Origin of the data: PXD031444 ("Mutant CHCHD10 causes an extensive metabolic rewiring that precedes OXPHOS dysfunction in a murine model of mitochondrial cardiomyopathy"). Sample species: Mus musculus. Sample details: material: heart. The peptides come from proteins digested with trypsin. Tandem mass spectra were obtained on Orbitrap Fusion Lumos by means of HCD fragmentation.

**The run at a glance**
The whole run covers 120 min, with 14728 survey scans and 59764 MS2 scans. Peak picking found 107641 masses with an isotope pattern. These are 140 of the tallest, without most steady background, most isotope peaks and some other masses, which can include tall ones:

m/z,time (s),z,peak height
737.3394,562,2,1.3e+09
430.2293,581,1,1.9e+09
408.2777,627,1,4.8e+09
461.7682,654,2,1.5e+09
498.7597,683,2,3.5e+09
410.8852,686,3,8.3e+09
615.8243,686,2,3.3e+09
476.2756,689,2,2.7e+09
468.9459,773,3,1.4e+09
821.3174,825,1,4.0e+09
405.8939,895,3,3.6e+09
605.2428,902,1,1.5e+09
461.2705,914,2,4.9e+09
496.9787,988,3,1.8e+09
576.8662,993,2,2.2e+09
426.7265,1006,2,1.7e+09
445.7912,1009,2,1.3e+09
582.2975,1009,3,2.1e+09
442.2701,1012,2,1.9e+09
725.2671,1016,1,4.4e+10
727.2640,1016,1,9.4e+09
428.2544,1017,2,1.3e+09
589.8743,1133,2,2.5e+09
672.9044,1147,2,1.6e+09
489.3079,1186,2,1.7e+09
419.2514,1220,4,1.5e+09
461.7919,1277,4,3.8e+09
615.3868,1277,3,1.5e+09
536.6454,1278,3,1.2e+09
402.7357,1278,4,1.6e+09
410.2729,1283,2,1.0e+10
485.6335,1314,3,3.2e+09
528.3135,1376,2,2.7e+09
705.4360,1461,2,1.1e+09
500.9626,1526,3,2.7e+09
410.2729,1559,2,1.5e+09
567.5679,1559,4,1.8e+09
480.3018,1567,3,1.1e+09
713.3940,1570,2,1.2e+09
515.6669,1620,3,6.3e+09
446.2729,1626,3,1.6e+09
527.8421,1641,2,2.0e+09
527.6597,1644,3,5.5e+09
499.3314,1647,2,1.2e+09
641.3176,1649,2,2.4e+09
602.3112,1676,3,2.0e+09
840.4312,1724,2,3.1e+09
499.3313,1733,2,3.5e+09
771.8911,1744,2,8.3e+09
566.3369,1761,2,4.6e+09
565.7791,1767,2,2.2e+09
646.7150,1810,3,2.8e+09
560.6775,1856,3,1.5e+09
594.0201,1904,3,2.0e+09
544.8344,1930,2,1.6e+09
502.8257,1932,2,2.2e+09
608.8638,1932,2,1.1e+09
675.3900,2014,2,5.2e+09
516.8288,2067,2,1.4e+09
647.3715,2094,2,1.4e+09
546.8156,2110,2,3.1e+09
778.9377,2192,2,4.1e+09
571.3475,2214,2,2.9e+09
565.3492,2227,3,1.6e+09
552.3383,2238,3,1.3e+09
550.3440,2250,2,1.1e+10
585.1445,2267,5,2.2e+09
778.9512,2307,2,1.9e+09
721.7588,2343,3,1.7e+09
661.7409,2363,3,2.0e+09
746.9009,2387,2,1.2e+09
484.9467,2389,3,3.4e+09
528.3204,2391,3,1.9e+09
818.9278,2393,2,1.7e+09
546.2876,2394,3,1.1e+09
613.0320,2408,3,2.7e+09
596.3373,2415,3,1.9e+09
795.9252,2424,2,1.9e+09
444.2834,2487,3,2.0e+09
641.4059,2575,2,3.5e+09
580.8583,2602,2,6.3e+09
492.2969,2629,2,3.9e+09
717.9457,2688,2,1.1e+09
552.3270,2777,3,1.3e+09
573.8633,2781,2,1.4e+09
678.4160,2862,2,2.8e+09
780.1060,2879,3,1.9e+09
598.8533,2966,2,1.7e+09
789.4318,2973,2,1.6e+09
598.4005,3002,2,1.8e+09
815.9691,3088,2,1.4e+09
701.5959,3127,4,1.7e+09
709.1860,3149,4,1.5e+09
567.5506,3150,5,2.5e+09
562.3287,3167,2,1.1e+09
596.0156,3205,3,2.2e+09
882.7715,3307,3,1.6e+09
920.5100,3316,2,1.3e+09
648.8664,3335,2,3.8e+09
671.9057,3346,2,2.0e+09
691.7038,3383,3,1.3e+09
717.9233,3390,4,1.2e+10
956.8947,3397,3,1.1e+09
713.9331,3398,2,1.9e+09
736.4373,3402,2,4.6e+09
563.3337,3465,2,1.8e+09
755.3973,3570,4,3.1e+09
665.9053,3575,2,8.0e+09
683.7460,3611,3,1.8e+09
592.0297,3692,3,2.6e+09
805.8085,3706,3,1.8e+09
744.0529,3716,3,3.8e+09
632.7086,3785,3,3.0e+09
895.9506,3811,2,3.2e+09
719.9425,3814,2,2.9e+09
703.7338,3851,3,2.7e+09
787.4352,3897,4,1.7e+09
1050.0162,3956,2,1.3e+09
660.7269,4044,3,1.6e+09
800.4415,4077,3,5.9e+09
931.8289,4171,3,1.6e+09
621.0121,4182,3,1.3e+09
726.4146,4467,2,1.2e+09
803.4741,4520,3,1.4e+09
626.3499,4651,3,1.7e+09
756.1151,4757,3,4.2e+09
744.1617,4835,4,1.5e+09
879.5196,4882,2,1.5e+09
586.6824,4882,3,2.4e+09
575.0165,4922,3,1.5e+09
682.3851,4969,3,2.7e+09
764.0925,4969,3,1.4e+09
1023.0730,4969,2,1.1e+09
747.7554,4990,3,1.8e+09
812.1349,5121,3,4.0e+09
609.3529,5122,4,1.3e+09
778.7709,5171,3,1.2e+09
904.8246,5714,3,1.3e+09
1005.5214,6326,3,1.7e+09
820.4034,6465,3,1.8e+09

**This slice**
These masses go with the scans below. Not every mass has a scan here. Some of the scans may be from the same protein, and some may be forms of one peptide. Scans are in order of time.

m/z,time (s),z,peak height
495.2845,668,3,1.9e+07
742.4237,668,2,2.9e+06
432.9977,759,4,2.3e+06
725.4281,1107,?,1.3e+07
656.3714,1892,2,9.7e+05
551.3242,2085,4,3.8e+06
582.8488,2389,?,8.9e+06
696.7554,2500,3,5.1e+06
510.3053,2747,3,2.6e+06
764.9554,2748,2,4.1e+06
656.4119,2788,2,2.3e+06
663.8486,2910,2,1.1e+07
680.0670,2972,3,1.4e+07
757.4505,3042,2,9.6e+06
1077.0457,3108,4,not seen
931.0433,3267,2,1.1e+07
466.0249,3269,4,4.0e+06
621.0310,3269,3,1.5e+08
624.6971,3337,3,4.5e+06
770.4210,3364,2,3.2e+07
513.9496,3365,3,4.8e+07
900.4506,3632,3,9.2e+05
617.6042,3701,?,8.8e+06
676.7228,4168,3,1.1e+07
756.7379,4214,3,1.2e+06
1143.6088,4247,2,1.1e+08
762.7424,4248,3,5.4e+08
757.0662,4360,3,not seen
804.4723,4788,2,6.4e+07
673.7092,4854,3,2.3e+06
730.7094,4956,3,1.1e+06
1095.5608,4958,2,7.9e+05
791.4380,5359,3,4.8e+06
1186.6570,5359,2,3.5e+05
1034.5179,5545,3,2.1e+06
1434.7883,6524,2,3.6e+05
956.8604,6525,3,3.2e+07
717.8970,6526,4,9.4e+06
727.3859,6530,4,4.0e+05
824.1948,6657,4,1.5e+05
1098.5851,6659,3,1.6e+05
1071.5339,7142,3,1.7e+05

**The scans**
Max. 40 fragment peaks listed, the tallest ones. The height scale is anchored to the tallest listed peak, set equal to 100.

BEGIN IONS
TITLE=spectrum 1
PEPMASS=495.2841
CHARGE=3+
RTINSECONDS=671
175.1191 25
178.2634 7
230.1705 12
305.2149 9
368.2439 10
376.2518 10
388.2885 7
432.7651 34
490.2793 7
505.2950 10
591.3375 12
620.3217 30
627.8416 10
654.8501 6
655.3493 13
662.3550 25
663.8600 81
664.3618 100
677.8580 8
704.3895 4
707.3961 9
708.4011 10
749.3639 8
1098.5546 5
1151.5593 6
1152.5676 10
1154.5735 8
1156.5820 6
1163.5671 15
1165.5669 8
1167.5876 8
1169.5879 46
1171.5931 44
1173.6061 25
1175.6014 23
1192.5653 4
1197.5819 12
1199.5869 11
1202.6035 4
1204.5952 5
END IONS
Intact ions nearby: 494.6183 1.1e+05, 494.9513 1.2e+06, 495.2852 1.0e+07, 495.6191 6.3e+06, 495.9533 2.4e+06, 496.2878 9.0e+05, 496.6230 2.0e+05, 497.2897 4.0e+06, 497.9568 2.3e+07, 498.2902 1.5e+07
Assignments: y1 +R at 175.1191 | y3^2 +K(tmtpro)Q at 368.2439 | y4^2 +E at 432.7651 | y5^2 +D at 490.2793 | b1 +(tmtpro)-A at 376.2518 | b2 +E at 505.2950 | b3 +D at 620.3217 | b4 +E at 749.3639 | b5^2 +K(tmtpro) at 591.3375 | tag ion at 305.2149
Putative peptide: (tmtpro)-AEDEK(tmtpro)QR, probability 0.99

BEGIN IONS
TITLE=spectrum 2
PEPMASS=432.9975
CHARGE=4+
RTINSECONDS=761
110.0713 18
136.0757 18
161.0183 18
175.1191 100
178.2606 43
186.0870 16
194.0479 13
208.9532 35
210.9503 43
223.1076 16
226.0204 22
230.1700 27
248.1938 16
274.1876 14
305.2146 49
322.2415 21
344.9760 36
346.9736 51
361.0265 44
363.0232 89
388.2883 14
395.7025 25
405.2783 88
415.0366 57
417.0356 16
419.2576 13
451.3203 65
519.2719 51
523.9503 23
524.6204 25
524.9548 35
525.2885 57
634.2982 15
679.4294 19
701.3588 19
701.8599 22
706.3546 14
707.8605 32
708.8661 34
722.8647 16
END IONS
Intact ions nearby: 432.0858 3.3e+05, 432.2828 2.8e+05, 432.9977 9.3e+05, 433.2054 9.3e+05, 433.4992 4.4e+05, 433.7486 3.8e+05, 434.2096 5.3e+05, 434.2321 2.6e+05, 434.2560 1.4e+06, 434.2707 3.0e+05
Assignments: y1 +R at 175.1191 | y2 +V at 274.1876 | y4 +NM at 519.2719 | y5 +D at 634.2982 | y6^2 +R at 395.7025 | tag ion at 305.2146
Putative peptide: (tmtpro)-SK(tmtpro)DRDNMVR, probability 0.99

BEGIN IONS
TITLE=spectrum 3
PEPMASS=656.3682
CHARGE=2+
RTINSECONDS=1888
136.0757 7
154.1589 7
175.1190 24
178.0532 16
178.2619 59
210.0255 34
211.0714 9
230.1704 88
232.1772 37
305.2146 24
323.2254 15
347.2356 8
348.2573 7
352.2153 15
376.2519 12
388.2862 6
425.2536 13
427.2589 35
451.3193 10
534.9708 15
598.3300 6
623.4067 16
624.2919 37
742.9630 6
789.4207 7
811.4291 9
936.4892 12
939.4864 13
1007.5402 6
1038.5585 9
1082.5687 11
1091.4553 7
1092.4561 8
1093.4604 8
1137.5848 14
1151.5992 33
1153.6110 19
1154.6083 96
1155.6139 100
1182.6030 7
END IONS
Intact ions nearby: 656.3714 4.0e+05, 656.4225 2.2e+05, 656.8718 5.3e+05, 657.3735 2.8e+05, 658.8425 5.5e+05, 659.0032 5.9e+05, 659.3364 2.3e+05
Assignments: y1 +R at 175.1190 | y7 at 789.4207 | y8 +F at 936.4892 | b1 +(tmtpro)-A at 376.2519 | b5 at 811.4291 | b6 +Q at 939.4864 | b7 +V at 1038.5585 | y5-NH3 at 598.3300 | a1 at 348.2573 | tag ion at 305.2146
Putative peptide: (tmtpro)-AFSSNQVVR, probability 0.90

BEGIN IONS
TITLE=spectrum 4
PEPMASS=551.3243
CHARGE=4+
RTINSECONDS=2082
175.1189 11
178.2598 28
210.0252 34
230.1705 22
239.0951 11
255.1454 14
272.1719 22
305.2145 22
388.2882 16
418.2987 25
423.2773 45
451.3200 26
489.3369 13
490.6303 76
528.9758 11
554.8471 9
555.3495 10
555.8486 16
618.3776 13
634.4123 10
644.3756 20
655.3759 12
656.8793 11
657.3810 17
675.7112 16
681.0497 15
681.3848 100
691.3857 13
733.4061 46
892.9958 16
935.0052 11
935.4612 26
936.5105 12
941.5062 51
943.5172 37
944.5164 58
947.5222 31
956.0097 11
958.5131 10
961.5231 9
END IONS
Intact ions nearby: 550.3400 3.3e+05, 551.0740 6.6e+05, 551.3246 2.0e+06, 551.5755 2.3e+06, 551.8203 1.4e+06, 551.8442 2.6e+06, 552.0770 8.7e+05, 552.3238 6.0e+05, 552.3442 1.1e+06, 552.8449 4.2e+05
Assignments: y1 +R at 175.1189 | y2 +P at 272.1719 | y5^2 +K(tmtpro)MK(tmtpro) at 634.4123 | y5^3 at 423.2773 | y7^3 +SD at 490.6303 | y8^3 +D at 528.9758 | y10^2 +AE at 892.9958 | b1 +(tmtpro)-L at 418.2987 | b2 +A at 489.3369 | b3 +E at 618.3776 | b4 +D at 733.4061 | b6 +SD at 935.4612 | b9^3 +K(tmtpro)MK(tmtpro) at 644.3756 | y2-NH3 at 255.1454 | tag ion at 305.2145
Putative peptide: (tmtpro)-LAEDSDK(tmtpro)MK(tmtpro)PR, probability 0.99

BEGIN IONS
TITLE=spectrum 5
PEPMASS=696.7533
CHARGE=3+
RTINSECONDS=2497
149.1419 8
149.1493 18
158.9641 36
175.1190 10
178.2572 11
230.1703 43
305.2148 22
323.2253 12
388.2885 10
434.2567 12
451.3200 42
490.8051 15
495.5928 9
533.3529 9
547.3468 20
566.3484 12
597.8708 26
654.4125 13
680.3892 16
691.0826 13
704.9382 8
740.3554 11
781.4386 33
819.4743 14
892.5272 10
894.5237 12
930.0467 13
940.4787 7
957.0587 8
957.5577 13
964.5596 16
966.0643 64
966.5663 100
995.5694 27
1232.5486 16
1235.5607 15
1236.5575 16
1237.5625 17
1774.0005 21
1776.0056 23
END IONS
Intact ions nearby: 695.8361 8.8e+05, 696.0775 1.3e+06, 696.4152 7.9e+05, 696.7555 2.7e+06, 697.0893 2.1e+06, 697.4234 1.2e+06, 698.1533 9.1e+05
Assignments: y1 +K(tmtpro) at 451.3200 | y2 +D at 566.3484 | y3 +N at 680.3892 | y4 +T at 781.4386 | y5 +I at 894.5237 | y6 +T at 995.5694 | b1 +(tmtpro)-E at 434.2567 | b3^2 +NK(tmtpro) at 490.8051 | b4^2 +I at 547.3468 | b5^2 +T at 597.8708 | b6^2 +I at 654.4125 | b7^2 +T at 704.9382 | b9^2 +ND at 819.4743 | precursor-NH3^3 at 691.0826 | tag ion at 305.2148
Putative peptide: (tmtpro)-ENK(tmtpro)ITITNDK(tmtpro), probability 0.99

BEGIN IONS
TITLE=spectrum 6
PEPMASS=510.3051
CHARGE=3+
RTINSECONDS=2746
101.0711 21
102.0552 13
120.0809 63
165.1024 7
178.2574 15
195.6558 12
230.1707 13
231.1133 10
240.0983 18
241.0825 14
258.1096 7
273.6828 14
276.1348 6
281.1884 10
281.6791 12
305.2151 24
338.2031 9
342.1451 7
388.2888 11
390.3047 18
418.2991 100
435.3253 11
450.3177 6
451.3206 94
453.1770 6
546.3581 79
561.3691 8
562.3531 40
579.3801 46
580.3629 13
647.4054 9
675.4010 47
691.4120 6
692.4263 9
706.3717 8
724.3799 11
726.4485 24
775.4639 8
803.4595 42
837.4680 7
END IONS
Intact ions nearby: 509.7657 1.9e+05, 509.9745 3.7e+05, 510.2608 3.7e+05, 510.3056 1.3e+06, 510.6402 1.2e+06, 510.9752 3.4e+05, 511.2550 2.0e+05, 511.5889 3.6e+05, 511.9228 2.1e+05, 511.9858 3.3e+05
Assignments: y1 +K(tmtpro) at 451.3206 | y2 +Q at 579.3801 | y3 +F at 726.4485 | b1 +(tmtpro)-I at 418.2991 | b2 +Q at 546.3581 | b3 +E at 675.4010 | b4 +Q at 803.4595 | y2-H2O at 561.3691 | y2-NH3 at 562.3531 | y2-NH3^2 at 281.6791 | a1 at 390.3047 | a3 at 647.4054 | a4 at 775.4639 | int QE-H2O at 240.0983 | int QE at 258.1096 | int QF at 276.1348 | Imm-Q at 101.0711 | Imm-E at 102.0552 | Imm-F at 120.0809 | tag ion at 305.2151
Putative peptide: (tmtpro)-IQEQFQK(tmtpro), probability 0.99

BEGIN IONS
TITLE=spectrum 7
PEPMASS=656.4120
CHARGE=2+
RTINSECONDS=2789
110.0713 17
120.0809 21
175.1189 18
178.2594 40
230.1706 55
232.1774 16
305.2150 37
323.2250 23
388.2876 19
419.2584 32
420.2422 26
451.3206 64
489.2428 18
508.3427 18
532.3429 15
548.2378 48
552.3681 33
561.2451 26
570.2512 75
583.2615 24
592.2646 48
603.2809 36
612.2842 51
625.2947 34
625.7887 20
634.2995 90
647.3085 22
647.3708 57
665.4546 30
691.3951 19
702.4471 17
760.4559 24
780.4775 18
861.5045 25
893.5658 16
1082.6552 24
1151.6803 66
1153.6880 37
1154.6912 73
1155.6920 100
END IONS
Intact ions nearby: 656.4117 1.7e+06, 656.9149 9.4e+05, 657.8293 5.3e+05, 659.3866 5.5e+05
Assignments: y1 +K(tmtpro) at 451.3206 | y2 +G at 508.3427 | b1 +(tmtpro)-D at 420.2422 | b4 +TLG at 691.3951 | b6 +IG at 861.5045 | tag ion at 305.2150
Putative peptide: (tmtpro)-DTLGIGK(tmtpro), probability 0.60

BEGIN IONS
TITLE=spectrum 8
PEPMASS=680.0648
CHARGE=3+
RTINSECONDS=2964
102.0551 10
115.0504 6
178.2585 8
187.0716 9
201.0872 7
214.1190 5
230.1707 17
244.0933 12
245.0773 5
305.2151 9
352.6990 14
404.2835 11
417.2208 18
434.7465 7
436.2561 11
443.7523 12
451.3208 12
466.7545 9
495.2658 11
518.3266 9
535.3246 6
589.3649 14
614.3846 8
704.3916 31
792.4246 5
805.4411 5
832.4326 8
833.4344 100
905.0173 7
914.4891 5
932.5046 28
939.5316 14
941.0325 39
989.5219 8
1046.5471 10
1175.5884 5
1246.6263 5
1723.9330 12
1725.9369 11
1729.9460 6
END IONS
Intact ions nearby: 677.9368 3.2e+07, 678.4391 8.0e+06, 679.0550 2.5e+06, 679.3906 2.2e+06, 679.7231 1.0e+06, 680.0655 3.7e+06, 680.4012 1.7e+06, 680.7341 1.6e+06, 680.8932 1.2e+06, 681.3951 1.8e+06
Assignments: y1 +K(tmtpro) at 451.3208 | y2 +Y at 614.3846 | b1 +(tmtpro)-M at 436.2561 | b2 +V at 535.3246 | b4 +QE at 792.4246 | b7-NH3^2 at 704.3916 | Imm-E at 102.0551 | tag ion at 305.2151
Putative peptide: (tmtpro)-MVQEAEK(tmtpro)YK(tmtpro), probability 0.90

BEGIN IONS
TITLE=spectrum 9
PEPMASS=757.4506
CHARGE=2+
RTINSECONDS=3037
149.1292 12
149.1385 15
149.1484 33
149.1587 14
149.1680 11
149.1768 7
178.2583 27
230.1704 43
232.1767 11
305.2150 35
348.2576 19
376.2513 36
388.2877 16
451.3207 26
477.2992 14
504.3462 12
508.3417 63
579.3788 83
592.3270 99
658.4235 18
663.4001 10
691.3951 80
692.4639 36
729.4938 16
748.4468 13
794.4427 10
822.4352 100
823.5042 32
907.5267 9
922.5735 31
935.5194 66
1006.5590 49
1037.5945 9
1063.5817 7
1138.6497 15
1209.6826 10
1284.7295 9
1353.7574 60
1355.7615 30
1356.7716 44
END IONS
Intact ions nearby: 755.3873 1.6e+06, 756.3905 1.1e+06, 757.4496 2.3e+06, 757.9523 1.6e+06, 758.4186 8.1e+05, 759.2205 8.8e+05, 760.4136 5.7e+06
Assignments: y1 +K(tmtpro) at 451.3207 | y2 +G at 508.3417 | y3 +A at 579.3788 | y4 +I at 692.4639 | y5 +M at 823.5042 | y6 +V at 922.5735 | y7 +D at 1037.5945 | y8 +T at 1138.6497 | b1 +(tmtpro)-A at 376.2513 | b2 +T at 477.2992 | b3 +D at 592.3270 | b4 +V at 691.3951 | b5 +M at 822.4352 | b6 +I at 935.5194 | b7 +A at 1006.5590 | b8 +G at 1063.5817 | a1 at 348.2576 | a4 at 663.4001 | a5 at 794.4427 | a6 at 907.5267 | precursor-H2O^2 at 748.4468 | tag ion at 305.2150
Putative peptide: (tmtpro)-ATDVMIAGK(tmtpro), probability 0.99

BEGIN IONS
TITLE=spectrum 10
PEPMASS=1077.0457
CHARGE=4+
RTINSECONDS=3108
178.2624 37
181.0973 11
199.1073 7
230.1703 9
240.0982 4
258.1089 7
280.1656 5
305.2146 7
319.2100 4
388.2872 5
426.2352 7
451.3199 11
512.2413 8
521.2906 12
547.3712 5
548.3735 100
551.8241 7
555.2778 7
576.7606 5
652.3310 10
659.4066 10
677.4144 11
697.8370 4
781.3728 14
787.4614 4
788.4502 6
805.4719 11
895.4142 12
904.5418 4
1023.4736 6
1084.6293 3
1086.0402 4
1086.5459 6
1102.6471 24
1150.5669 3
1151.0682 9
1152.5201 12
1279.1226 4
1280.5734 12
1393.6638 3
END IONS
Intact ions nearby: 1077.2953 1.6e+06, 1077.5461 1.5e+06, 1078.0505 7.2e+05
Assignments: y1 +K(tmtpro) at 451.3199 | y2 +P at 548.3735 | y3 +E at 677.4144 | y4 +Q at 805.4719 | y5 +V at 904.5418 | y7 +PT at 1102.6471 | y7^2 at 551.8241 | b2 +(tmtpro)-SE at 521.2906 | b3 +M at 652.3310 | b4 +E at 781.3728 | b5 +N at 895.4142 | b6 +Q at 1023.4736 | b7 +E at 1152.5201 | b8 +Q at 1280.5734 | b9 +I at 1393.6638 | b13^2 at 1086.0402 | b14^2 +E at 1150.5669 | b16^2 +QE at 1279.1226 | y3-H2O at 659.4066 | y4-H2O at 787.4614 | y4-NH3 at 788.4502 | y7-H2O at 1084.6293 | int PT-H2O at 181.0973 | int PT at 199.1073 | int QE-H2O at 240.0982 | int QE at 258.1089 | int PTVQ at 426.2352 | int PTVQE at 555.2778 | tag ion at 305.2146 | b13^2 M+1 at 1086.5459 | b14^2 M+1 at 1151.0682
Putative peptide: (tmtpro)-SEMENQEQIEESK(tmtpro)EQESSSGGSLAPTVQEPK(tmtpro), probability 0.99

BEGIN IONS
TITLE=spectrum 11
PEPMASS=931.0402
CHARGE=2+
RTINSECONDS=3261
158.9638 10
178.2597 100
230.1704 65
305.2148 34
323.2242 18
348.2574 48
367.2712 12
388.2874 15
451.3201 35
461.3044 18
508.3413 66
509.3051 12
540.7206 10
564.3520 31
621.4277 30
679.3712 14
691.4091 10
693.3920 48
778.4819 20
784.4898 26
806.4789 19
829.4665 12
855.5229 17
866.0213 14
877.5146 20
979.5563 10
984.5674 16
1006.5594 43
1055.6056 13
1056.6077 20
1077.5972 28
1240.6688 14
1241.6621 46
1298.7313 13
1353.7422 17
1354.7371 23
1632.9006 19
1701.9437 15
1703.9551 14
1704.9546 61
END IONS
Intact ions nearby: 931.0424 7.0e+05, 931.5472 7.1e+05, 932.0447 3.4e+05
Assignments: y1 +K(tmtpro) at 451.3201 | y2 +G at 508.3413 | y3 +L at 621.4277 | y4 +Y at 784.4898 | y5 +A at 855.5229 | y6 +E at 984.5674 | y7 +A at 1055.6056 | b2 +MK(tmtpro) at 564.3520 | b3 +E at 693.3920 | b4 +I at 806.4789 | b5 +A at 877.5146 | b6 +E at 1006.5594 | b7 +A at 1077.5972 | b8 +Y at 1240.6688 | b9 +L at 1353.7422 | a4 at 778.4819 | tag ion at 305.2148 | b9 M+1 at 1354.7371
Putative peptide: MK(tmtpro)EIAEAYLGK(tmtpro), probability 0.99

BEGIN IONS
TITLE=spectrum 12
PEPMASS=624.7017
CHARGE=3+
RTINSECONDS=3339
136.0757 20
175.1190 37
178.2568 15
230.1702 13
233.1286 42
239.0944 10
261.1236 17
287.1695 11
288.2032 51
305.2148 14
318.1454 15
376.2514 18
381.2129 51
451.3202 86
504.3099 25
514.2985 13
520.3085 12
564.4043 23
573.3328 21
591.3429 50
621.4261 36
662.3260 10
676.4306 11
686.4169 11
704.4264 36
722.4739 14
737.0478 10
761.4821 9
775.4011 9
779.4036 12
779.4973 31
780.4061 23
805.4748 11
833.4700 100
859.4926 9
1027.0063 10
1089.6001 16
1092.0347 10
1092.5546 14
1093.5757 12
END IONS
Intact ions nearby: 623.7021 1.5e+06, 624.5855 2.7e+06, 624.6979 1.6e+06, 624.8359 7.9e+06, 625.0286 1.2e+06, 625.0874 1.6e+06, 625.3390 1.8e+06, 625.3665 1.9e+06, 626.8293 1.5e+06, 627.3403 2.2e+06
Assignments: y1 +K(tmtpro) at 451.3202 | y2 +L at 564.4043 | y3 +G at 621.4261 | y4 +T at 722.4739 | y5 +G at 779.4973 | y7^2 +PY at 520.3085 | b1 +(tmtpro)-A at 376.2514 | b2 +Q at 504.3099 | b3 +S at 591.3429 | b4 +L at 704.4264 | b5 +E at 833.4700 | b7 +PY at 1093.5757 | y5-H2O at 761.4821 | b3-H2O at 573.3328 | b4-H2O at 686.4169 | a4 at 676.4306 | a5 at 805.4748 | int PY-CO at 233.1286 | int PY at 261.1236 | int PYG at 318.1454 | Imm-Y at 136.0757 | tag ion at 305.2148
Putative peptide: (tmtpro)-AQSLEPYGTGLK(tmtpro), probability 0.90

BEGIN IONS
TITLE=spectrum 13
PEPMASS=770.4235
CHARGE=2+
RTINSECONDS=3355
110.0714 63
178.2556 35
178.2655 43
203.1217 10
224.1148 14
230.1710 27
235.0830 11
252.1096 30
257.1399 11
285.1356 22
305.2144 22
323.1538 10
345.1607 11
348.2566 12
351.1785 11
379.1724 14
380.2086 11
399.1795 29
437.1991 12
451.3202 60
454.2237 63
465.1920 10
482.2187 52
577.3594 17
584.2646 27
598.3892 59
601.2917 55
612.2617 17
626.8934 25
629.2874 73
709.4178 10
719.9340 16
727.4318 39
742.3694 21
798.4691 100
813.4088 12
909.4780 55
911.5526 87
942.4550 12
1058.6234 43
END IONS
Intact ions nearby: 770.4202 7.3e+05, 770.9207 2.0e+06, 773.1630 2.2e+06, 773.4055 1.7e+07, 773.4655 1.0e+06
Assignments: y1 +K(tmtpro) at 451.3202 | y2 +F at 598.3892 | y3 +E at 727.4318 | y4 +A at 798.4691 | y5 +I at 911.5526 | y6 +F at 1058.6234 | b3 +MVN at 345.1607 | b4 +H at 482.2187 | b5 +F at 629.2874 | b6 +I at 742.3694 | b7 +A at 813.4088 | b8 +E at 942.4550 | y3-H2O at 709.4178 | b4-NH3 at 465.1920 | b5-NH3 at 612.2617 | a2 at 203.1217 | a4 at 454.2237 | a5 at 601.2917 | int NH-CO at 224.1148 | int NH at 252.1096 | int HF-CO at 257.1399 | int HF at 285.1356 | int VNH at 351.1785 | int NHF at 399.1795 | Imm-H at 110.0714 | tag ion at 305.2144
Putative peptide: MVNHFIAEFK(tmtpro), probability 0.99

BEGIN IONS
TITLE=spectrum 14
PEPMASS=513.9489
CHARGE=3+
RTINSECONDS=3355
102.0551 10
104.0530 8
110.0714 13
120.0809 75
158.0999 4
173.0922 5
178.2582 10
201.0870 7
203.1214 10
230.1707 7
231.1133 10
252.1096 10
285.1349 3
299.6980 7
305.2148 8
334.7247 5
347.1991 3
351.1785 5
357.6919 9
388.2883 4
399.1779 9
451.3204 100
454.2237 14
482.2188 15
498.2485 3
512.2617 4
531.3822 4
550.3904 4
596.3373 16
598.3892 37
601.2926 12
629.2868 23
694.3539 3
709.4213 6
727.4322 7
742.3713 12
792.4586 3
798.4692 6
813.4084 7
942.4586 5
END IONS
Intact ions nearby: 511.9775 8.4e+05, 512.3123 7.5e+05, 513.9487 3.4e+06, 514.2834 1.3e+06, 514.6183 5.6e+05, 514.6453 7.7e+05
Same neutral mass as scan 13, at another charge and at about the same time. Recurring here: that scan's b5, b6, b7, b8, y1, y2, y3 and y4.
Assignments: y1 +K(tmtpro) at 451.3204 | y2 +F at 598.3892 | y2^2 at 299.6980 | y3 +E at 727.4322 | y4 +A at 798.4692 | b2 +MV at 231.1133 | b4 +NH at 482.2188 | b5 +F at 629.2868 | b6 +I at 742.3713 | b7 +A at 813.4084 | b8 +E at 942.4586 | y3-H2O at 709.4213 | a2 at 203.1214 | a4 at 454.2237 | a5 at 601.2926 | int AE-CO at 173.0922 | int AE at 201.0870 | int NH at 252.1096 | int HF at 285.1349 | int VNH at 351.1785 | int NHF at 399.1779 | int VNHF at 498.2485 | int NHFI at 512.2617 | Imm-E at 102.0551 | Imm-M at 104.0530 | Imm-H at 110.0714 | Imm-F at 120.0809 | tag ion at 305.2148
Putative peptide: MVNHFIAEFK(tmtpro), probability 0.99

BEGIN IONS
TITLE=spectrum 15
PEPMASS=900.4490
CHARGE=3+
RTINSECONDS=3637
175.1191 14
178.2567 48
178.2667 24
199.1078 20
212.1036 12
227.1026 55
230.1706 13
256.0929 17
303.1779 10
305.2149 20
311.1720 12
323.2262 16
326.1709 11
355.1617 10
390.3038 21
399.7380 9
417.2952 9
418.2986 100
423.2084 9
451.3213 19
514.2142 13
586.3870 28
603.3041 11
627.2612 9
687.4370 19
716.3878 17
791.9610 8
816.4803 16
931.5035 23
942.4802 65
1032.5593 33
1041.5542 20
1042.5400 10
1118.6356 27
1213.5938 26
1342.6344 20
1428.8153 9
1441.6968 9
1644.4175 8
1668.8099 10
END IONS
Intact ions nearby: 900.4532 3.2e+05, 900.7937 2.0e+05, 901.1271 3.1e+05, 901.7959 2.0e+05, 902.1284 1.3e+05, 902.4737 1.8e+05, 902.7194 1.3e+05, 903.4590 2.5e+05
Assignments: y1 +R at 175.1191 | y2 +Q at 303.1779 | y4 +YH at 603.3041 | y5 +L at 716.3878 | y6^2 +E at 423.2084 | y7 +P at 942.4802 | y8 +V at 1041.5542 | y10 +GD at 1213.5938 | y11 +E at 1342.6344 | y12 +V at 1441.6968 | b1 +(tmtpro)-I at 418.2986 | b3 +PA at 586.3870 | b4 +T at 687.4370 | b5 +E at 816.4803 | b6 +D at 931.5035 | b7 +T at 1032.5593 | a1 at 390.3038 | int TP at 199.1078 | int PE at 227.1026 | int PEV at 326.1709 | int PATED at 514.2142 | int PEVEGD at 627.2612 | tag ion at 305.2149
Putative peptide: (tmtpro)-IPATEDTPEVEGDVPELYHQR, probability 0.90

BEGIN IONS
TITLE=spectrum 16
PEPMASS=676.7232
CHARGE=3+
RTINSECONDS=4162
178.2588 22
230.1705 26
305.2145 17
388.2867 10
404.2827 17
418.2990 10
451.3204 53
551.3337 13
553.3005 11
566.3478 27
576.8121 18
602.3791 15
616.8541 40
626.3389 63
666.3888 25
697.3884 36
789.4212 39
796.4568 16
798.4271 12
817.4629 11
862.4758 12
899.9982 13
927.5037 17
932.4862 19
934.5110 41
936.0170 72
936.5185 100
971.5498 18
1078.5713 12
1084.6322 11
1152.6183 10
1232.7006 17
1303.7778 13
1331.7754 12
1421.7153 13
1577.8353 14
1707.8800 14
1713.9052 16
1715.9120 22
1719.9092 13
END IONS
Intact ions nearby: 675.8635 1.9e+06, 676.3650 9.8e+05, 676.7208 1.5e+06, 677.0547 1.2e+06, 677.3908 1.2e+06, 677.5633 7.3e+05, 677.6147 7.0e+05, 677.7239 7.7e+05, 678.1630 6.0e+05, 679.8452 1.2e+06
Assignments: y1 +K(tmtpro) at 451.3204 | y2 +D at 566.3478 | y3 +M at 697.3884 | y4 +V at 796.4568 | y5 +M at 927.5037 | b1 +(tmtpro)-L at 418.2990 | b7^2 at 551.3337 | b8 +M at 1232.7006 | b8^2 at 616.8541 | b9 +V at 1331.7754 | b9^2 at 666.3888 | b11 +MD at 1577.8353 | b11^2 at 789.4212 | b6-NH3 at 971.5498 | b7-NH3 at 1084.6322 | a9 at 1303.7778 | tag ion at 305.2145
Putative peptide: (tmtpro)-LIRDEGLMVMDK(tmtpro), probability 0.99

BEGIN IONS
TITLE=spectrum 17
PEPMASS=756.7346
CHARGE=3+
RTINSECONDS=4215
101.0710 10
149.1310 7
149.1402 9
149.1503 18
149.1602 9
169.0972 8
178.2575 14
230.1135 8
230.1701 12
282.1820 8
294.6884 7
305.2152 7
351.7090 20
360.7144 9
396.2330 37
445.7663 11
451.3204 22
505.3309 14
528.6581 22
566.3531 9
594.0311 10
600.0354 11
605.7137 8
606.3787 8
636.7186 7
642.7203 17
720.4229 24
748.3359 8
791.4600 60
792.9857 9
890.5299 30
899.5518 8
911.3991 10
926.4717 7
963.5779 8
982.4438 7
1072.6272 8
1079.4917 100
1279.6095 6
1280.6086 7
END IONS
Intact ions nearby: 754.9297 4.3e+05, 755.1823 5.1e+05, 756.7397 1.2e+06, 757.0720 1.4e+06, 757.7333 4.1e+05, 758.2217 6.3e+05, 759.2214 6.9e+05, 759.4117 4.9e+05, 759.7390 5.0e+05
Assignments: y6 at 748.3359 | y7 +Y at 911.3991 | y8 +A at 982.4438 | y9 +P at 1079.4917 | y11 +TV at 1279.6095 | b2 +(tmtpro)-TV at 505.3309 | b3 +T at 606.3787 | b4 +N at 720.4229 | b5 +A at 791.4600 | b6 +V at 890.5299 | b8-H2O at 1072.6272 | int PA at 169.0972 | Imm-Q at 101.0710 | tag ion at 305.2152 | y11 M+1 at 1280.6086
Putative peptide: (tmtpro)-TVTNAVVTVPAYFND(-h2o)SQR, probability 0.50 / (tmtpro)-TVTNAVVTVPAYFNDS(-h2o)QR, probability 0.30

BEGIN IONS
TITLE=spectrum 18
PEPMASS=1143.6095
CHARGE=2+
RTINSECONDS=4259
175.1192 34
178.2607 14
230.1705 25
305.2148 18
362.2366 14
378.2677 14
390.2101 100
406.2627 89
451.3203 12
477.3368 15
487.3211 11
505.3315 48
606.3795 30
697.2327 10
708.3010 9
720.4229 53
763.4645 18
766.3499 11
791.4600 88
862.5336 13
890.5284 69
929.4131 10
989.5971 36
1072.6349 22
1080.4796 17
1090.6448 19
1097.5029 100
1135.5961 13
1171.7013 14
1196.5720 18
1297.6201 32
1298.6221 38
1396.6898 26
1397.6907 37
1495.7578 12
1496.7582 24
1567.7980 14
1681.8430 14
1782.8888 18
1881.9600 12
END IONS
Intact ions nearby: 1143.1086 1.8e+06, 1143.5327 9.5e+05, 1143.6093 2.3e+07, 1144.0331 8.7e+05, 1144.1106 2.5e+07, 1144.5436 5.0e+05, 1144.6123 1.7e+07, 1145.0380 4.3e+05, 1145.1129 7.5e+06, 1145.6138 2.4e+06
Assignments: y1 +R at 175.1192 | y3 +SQ at 390.2101 | y6 +FND at 766.3499 | y7 +Y at 929.4131 | y9 +PA at 1097.5029 | y10 +V at 1196.5720 | y11 +T at 1297.6201 | y12 +V at 1396.6898 | y13 +V at 1495.7578 | b1 +(tmtpro)-T at 406.2627 | b2 +V at 505.3315 | b3 +T at 606.3795 | b4 +N at 720.4229 | b5 +A at 791.4600 | b6 +V at 890.5284 | b7 +V at 989.5971 | b8 +T at 1090.6448 | y9-NH3 at 1080.4796 | b2-H2O at 487.3211 | b8-H2O at 1072.6349 | b9-H2O at 1171.7013 | a1 at 378.2677 | a2 at 477.3368 | a5 at 763.4645 | a6 at 862.5336 | int PAYFND at 708.3010 | tag ion at 305.2148 | y11 M+1 at 1298.6221 | y12 M+1 at 1397.6907
Putative peptide: (tmtpro)-TVTNAVVTVPAYFNDSQR, probability 0.99

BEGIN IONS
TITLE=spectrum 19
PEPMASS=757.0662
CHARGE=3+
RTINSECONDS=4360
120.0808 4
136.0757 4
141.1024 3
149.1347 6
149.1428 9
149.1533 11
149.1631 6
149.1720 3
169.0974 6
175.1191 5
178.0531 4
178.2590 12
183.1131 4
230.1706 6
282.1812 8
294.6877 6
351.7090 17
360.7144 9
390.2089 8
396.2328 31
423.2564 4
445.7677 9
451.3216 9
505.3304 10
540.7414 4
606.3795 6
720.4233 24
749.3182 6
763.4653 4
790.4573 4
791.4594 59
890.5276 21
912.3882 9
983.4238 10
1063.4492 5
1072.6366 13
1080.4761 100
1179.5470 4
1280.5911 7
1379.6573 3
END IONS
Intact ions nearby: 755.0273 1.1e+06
Against scan 18, this peptide measures about 17.03 Da lighter. Shared peaks include that scan's b2, b3, b4, b5, b6, y1 and y3. Moved by the same mass: that scan's y6 to 749.3182, y7 to 912.3882, y9 to 1080.4761, y10 to 1179.5470, y11 to 1280.5911.
Assignments: y1 +R at 175.1191 | y3 +SQ at 390.2089 | y6 +FN(-nh3)D at 749.3182 | y7 +Y at 912.3882 | y8 +A at 983.4238 | y9 +P at 1080.4761 | y9^2 at 540.7414 | y10 +V at 1179.5470 | y11 +T at 1280.5911 | y12 +V at 1379.6573 | b2 +(tmtpro)-TV at 505.3304 | b3 +T at 606.3795 | b4 +N at 720.4233 | b5 +A at 791.4594 | b6 +V at 890.5276 | y9-NH3 at 1063.4492 | b8-H2O at 1072.6366 | a5 at 763.4653 | int PA-CO at 141.1024 | int PA at 169.0974 | Imm-F at 120.0808 | Imm-Y at 136.0757
Putative peptide: (tmtpro)-TVTNAVVTVPAYFN(-nh3)DSQR, probability 0.70

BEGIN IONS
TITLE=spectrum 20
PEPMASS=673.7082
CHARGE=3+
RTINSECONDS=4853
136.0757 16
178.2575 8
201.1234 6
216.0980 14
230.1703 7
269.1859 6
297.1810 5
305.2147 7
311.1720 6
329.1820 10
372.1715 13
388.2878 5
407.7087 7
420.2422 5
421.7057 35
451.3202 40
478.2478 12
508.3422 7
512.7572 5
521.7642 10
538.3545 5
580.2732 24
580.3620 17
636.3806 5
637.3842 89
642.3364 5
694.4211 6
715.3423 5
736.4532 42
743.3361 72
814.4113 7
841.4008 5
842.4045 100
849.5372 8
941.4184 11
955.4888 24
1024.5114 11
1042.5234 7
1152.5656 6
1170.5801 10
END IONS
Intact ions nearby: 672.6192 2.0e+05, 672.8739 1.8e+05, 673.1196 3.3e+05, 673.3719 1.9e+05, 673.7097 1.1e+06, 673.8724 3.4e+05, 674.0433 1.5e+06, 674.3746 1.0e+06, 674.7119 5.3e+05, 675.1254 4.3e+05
Assignments: y1 +K(tmtpro) at 451.3202 | y2 +E at 580.3620 | y3 +G at 637.3842 | y4 +V at 736.4532 | y5 +L at 849.5372 | b1 +(tmtpro)-D at 420.2422 | b2 +C(cam) at 580.2732 | b3 +Y at 743.3361 | b4 +V at 842.4045 | b5 +L at 955.4888 | b6 +S at 1042.5234 | b7 +Q at 1170.5801 | b6-H2O at 1024.5114 | b7-H2O at 1152.5656 | a3 at 715.3423 | a4 at 814.4113 | int LS at 201.1234 | int SQ at 216.0980 | int LSQ-H2O at 311.1720 | int LSQ at 329.1820 | Imm-Y at 136.0757 | tag ion at 305.2147
Putative peptide: (tmtpro)-DC(cam)YVLSQLVGEK(tmtpro), probability 0.99

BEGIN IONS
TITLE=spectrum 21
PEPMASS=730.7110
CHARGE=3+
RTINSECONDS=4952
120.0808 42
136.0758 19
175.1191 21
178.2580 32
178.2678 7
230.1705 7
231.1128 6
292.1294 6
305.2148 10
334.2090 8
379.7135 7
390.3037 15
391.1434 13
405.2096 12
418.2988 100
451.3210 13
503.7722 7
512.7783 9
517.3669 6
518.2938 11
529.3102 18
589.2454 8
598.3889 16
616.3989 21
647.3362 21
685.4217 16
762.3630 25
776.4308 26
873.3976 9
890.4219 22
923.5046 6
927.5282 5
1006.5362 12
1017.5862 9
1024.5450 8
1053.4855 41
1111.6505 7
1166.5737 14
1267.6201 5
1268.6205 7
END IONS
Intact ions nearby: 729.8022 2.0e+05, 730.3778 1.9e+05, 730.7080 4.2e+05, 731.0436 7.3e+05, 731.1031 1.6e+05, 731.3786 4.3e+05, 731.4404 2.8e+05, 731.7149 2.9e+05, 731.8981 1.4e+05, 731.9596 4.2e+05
Assignments: y1 +R at 175.1191 | y3 +TE at 405.2096 | y4 +I at 518.2938 | y5 +E at 647.3362 | y6 +D at 762.3630 | y7 +Q at 890.4219 | y8 +Y at 1053.4855 | y9 +L at 1166.5737 | y10 +T at 1267.6201 | b1 +(tmtpro)-I at 418.2988 | b3 +PT at 616.3989 | b4 +C(cam) at 776.4308 | b5 +F at 923.5046 | b6 +T at 1024.5450 | y7-NH3 at 873.3976 | b3-H2O at 598.3889 | b6-H2O at 1006.5362 | a1 at 390.3037 | int YQ at 292.1294 | Imm-F at 120.0808 | Imm-Y at 136.0758 | tag ion at 305.2148 | y10 M+1 at 1268.6205
Putative peptide: (tmtpro)-IPTC(cam)FTLYQDEITER, probability 0.99

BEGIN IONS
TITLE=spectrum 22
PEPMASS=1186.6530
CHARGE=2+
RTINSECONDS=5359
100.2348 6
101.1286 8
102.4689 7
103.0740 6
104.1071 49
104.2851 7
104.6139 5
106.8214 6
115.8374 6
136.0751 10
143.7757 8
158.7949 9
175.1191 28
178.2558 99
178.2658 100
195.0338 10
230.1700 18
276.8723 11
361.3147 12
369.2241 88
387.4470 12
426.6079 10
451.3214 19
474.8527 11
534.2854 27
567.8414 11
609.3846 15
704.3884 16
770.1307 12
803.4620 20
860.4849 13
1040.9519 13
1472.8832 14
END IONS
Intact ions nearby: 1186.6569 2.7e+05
Assignments: y1 +K(tmtpro) at 451.3214 | y3 +SA at 609.3846 | b2 +(tmtpro)-ND at 534.2854 | b4 +LG at 704.3884 | b5 +V at 803.4620 | b6 +G at 860.4849 | Imm-Y at 136.0751
Putative peptide: (tmtpro)-NDLGVGYLLLGDNDSAK(tmtpro), probability 0.90

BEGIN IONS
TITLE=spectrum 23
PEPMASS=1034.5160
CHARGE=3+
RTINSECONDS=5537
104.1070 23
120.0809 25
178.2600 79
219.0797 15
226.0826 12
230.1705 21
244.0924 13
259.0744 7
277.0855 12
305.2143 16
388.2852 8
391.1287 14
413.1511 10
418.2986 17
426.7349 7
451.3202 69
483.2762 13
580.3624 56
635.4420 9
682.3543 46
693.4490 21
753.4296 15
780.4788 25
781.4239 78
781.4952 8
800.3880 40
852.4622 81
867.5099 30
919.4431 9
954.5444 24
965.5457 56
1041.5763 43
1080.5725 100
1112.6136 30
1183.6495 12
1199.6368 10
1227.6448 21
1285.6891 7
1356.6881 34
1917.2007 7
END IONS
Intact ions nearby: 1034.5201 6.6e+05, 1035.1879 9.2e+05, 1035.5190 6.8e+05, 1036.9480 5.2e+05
Assignments: none
Putative peptide: unknown

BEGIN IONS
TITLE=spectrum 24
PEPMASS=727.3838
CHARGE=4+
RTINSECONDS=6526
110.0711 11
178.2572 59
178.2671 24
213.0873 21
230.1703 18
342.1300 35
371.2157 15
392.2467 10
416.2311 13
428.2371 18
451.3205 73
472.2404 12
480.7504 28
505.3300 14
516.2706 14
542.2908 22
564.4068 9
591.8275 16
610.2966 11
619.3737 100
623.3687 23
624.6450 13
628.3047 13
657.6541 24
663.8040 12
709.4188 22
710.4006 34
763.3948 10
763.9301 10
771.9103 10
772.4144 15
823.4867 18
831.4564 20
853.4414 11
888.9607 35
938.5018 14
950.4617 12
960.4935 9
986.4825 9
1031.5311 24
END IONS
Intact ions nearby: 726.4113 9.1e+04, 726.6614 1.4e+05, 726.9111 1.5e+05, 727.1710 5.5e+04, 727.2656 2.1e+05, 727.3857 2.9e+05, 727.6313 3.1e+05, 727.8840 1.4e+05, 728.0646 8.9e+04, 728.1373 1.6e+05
Assignments: none
Putative peptide: unidentified

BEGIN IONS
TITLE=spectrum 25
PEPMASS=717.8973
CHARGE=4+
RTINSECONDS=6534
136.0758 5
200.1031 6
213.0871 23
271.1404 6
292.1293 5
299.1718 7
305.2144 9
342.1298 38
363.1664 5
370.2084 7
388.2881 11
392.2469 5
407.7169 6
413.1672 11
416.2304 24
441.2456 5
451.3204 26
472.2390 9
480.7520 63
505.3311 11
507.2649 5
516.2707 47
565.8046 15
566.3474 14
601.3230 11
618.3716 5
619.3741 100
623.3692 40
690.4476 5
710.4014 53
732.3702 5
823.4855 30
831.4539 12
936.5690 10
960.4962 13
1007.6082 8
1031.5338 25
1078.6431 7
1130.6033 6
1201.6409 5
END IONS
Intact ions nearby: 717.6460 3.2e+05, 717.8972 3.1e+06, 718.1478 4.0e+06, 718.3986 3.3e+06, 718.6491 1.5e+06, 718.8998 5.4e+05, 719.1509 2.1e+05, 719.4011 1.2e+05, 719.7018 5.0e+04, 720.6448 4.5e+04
Assignments: y1 +K(tmtpro) at 451.3204 | y2 +D at 566.3474 | y3 +G at 623.3692 | y4 +S at 710.4014 | y5 +L at 823.4855 | y6 +I at 936.5690 | y7 +A at 1007.6082 | y8 +A at 1078.6431 | b1 +(tmtpro)-S at 392.2469 | b2 +I at 505.3311 | b3 +N at 619.3741 | b5 +PD at 831.4539 | b6 +E at 960.4962 | b7 +A at 1031.5338 | b8 +V at 1130.6033 | b9 +A at 1201.6409 | int QA at 200.1031 | int PD at 213.0871 | int QAA at 271.1404 | int AYG at 292.1293 | int AVQ at 299.1718 | int PDE at 342.1298 | int AYGA at 363.1664 | int AAVQ at 370.2084 | int PDEA at 413.1672 | Imm-Y at 136.0758 | tag ion at 305.2144
Putative peptide: (tmtpro)-SINPDEAVAYGAAVQAAILSGDK(tmtpro), probability 0.99

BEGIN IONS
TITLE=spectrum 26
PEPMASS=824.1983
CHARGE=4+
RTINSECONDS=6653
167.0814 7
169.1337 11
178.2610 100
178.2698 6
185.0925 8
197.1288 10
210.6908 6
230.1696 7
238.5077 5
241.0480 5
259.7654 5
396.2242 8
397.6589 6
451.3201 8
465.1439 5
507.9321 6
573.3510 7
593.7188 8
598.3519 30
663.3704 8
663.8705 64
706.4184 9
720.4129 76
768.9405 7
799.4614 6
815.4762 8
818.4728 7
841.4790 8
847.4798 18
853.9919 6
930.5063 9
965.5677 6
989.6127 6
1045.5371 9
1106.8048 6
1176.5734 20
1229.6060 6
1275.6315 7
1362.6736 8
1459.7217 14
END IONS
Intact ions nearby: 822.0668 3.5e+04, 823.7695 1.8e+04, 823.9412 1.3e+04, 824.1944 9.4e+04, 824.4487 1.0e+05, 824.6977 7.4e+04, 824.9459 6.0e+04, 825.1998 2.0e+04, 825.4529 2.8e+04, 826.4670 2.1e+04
Assignments: y4 at 573.3510 | y6 +IE at 815.4762 | y7 +D at 930.5063 | y8 +D at 1045.5371 | y9 +M at 1176.5734 | y10 +V at 1275.6315 | y11 +S at 1362.6736 | y12 +P at 1459.7217 | b5^2 at 598.3519 | b6^2 +M at 663.8705 | b7^2 +I at 720.4129 | b8^2 +P at 768.9405 | b9^2 +V at 818.4728 | b10^2 +A at 853.9919 | int PS-H2O at 167.0814 | int PV-CO at 169.1337 | int PS at 185.0925 | int PV at 197.1288 | int PVAQ at 396.2242
Putative peptide: (tmtpro)-K(tmtpro)QNSEMIPVAQPSVMDDIEVWLR, probability 0.99

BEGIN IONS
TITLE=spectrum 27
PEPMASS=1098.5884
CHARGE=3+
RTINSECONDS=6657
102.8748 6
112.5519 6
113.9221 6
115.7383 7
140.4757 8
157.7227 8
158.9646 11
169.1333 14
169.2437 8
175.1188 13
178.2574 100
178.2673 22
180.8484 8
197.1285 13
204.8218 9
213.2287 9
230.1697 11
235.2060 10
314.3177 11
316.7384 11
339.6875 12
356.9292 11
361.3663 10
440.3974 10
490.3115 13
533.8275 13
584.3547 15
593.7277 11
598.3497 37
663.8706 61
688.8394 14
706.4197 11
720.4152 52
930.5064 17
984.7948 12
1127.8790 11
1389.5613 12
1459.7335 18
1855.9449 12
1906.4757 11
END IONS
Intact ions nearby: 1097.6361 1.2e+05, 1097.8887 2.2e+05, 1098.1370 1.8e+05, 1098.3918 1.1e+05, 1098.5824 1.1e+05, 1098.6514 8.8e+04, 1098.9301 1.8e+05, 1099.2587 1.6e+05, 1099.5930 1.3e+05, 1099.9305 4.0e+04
The same neutral mass as scan 26, at another charge and at about the same time. Recurring here: scan 26's b5^2, b6^2, b7^2, y7 and y12.
Assignments: y1 +R at 175.1188 | y7 at 930.5064 | y12 at 1459.7335 | b3^2 +(tmtpro)-K(tmtpro)QN at 490.3115 | b4^2 +S at 533.8275 | b5^2 +E at 598.3497 | b6^2 +M at 663.8706 | b7^2 +I at 720.4152
Putative peptide: (tmtpro)-K(tmtpro)QNSEMIPVAQPSVMDDIEVWLR, probability 0.90

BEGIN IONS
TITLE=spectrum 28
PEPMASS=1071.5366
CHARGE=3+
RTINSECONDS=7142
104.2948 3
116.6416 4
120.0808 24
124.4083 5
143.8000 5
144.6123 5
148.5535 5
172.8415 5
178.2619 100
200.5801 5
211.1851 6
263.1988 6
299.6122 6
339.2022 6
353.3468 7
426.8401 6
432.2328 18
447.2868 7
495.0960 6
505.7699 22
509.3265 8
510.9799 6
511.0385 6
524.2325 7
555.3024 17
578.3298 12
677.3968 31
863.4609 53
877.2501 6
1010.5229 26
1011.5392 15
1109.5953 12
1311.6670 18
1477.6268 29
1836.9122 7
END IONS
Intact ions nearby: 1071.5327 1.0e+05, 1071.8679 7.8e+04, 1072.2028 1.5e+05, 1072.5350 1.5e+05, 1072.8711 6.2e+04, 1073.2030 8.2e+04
Assignments: y11 at 1477.6268 | b2 +(tmtpro)-C(cam)L at 578.3298 | b3 +V at 677.3968 | b5 +GE at 863.4609 | b6 +F at 1010.5229 | b7 +V at 1109.5953 | b9 +SD at 1311.6670 | Imm-F at 120.0808
Putative peptide: (tmtpro)-C(cam)LVGEFVSDVLLVPDNC(cam)QFFHQER, probability 0.90

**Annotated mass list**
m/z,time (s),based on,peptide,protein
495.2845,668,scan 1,(tmtpro)-AEDEK(tmtpro)QR,Hspa8 (or a close relative)
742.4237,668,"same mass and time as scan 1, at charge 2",(tmtpro)-AEDEK(tmtpro)QR,Hspa8 (or a close relative)
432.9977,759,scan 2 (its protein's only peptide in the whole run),(tmtpro)-SK(tmtpro)DRDNMVR,Atp2b4 (rests on one peptide)
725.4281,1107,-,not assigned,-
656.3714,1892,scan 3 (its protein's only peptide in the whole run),(tmtpro)-AFSSNQVVR,Ncbp3 (rests on one peptide)
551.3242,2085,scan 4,(tmtpro)-LAEDSDK(tmtpro)MK(tmtpro)PR,As3mt
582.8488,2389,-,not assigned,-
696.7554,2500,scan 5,(tmtpro)-ENK(tmtpro)ITITNDK(tmtpro),Hspa8 (or a close relative)
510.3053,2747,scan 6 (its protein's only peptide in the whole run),(tmtpro)-IQEQFQK(tmtpro),Nudcd3 (rests on one peptide)
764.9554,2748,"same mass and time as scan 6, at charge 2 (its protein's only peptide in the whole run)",(tmtpro)-IQEQFQK(tmtpro),Nudcd3 (rests on one peptide)
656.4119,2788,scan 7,(tmtpro)-DTLGIGK(tmtpro) (uncertain),-
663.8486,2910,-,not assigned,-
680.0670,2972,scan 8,(tmtpro)-MVQEAEK(tmtpro)YK(tmtpro),Hspa8
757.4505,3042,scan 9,(tmtpro)-ATDVMIAGK(tmtpro),Ahcy
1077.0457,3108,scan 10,(tmtpro)-SEMENQEQIEESK(tmtpro)EQESSSGGSLAPTVQEPK(tmtpro),Tmx3
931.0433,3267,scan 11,MK(tmtpro)EIAEAYLGK(tmtpro),Hspa8
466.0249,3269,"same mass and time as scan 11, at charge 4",MK(tmtpro)EIAEAYLGK(tmtpro),Hspa8
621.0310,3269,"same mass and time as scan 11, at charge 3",MK(tmtpro)EIAEAYLGK(tmtpro),Hspa8
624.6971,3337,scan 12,(tmtpro)-AQSLEPYGTGLK(tmtpro),Kank2
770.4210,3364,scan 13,MVNHFIAEFK(tmtpro),Hspa8
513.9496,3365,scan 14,MVNHFIAEFK(tmtpro),Hspa8
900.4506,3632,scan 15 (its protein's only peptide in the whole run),(tmtpro)-IPATEDTPEVEGDVPELYHQR,Kifbp (rests on one peptide)
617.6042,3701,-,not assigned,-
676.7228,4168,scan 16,(tmtpro)-LIRDEGLMVMDK(tmtpro),Asph
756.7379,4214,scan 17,(tmtpro)-TVTNAVVTVPAYFND(-h2o)SQR (site uncertain),Hspa8
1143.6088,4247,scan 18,(tmtpro)-TVTNAVVTVPAYFNDSQR,Hspa8
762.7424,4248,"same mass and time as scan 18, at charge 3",(tmtpro)-TVTNAVVTVPAYFNDSQR,Hspa8
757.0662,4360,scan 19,(tmtpro)-TVTNAVVTVPAYFN(-nh3)DSQR (uncertain),"Hspa8, if the peptide is right"
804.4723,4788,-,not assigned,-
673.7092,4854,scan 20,(tmtpro)-DC(cam)YVLSQLVGEK(tmtpro),As3mt
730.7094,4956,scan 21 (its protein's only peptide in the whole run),(tmtpro)-IPTC(cam)FTLYQDEITER,Atg5 (rests on one peptide)
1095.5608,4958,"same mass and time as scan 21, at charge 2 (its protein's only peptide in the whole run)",(tmtpro)-IPTC(cam)FTLYQDEITER,Atg5 (rests on one peptide)
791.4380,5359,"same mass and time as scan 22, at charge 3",(tmtpro)-NDLGVGYLLLGDNDSAK(tmtpro),Asph
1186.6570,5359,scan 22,(tmtpro)-NDLGVGYLLLGDNDSAK(tmtpro),Asph
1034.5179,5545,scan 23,not assigned,-
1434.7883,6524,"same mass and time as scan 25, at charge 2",(tmtpro)-SINPDEAVAYGAAVQAAILSGDK(tmtpro),Hspa8
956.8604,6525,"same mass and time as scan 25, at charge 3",(tmtpro)-SINPDEAVAYGAAVQAAILSGDK(tmtpro),Hspa8
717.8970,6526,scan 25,(tmtpro)-SINPDEAVAYGAAVQAAILSGDK(tmtpro),Hspa8
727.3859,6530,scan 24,not assigned,-
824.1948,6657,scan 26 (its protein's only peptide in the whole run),(tmtpro)-K(tmtpro)QNSEMIPVAQPSVMDDIEVWLR,Tom1l2 (rests on one peptide)
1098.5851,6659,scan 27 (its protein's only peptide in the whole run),(tmtpro)-K(tmtpro)QNSEMIPVAQPSVMDDIEVWLR,Tom1l2 (rests on one peptide)
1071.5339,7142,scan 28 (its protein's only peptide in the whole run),(tmtpro)-C(cam)LVGEFVSDVLLVPDNC(cam)QFFHQER,Aplp2 (rests on one peptide)

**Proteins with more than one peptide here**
- Scans 1, 5, 8, 11, 13, 14, 17, 18 and 25: 7 peptides of Heat shock cognate 71 kDa protein (Hspa8, P63017). These scans cover residues 127-155, 237-246, 362-384, 498-507 and 518-533 of its 646 residues. 2 of the peptides could also come from a close relative. Scan 19 may belong here too.
- Scans 4 and 20: 2 peptides of Arsenite methyltransferase (As3mt, Q91WU5). These scans cover residues 85-96 and 350-360 of its 376 residues.
- Scans 16 and 22: 2 peptides of Aspartyl/asparaginyl beta-hydroxylase (Asph, Q8BSY0). These scans cover residues 441-457 and 579-590 of its 741 residues.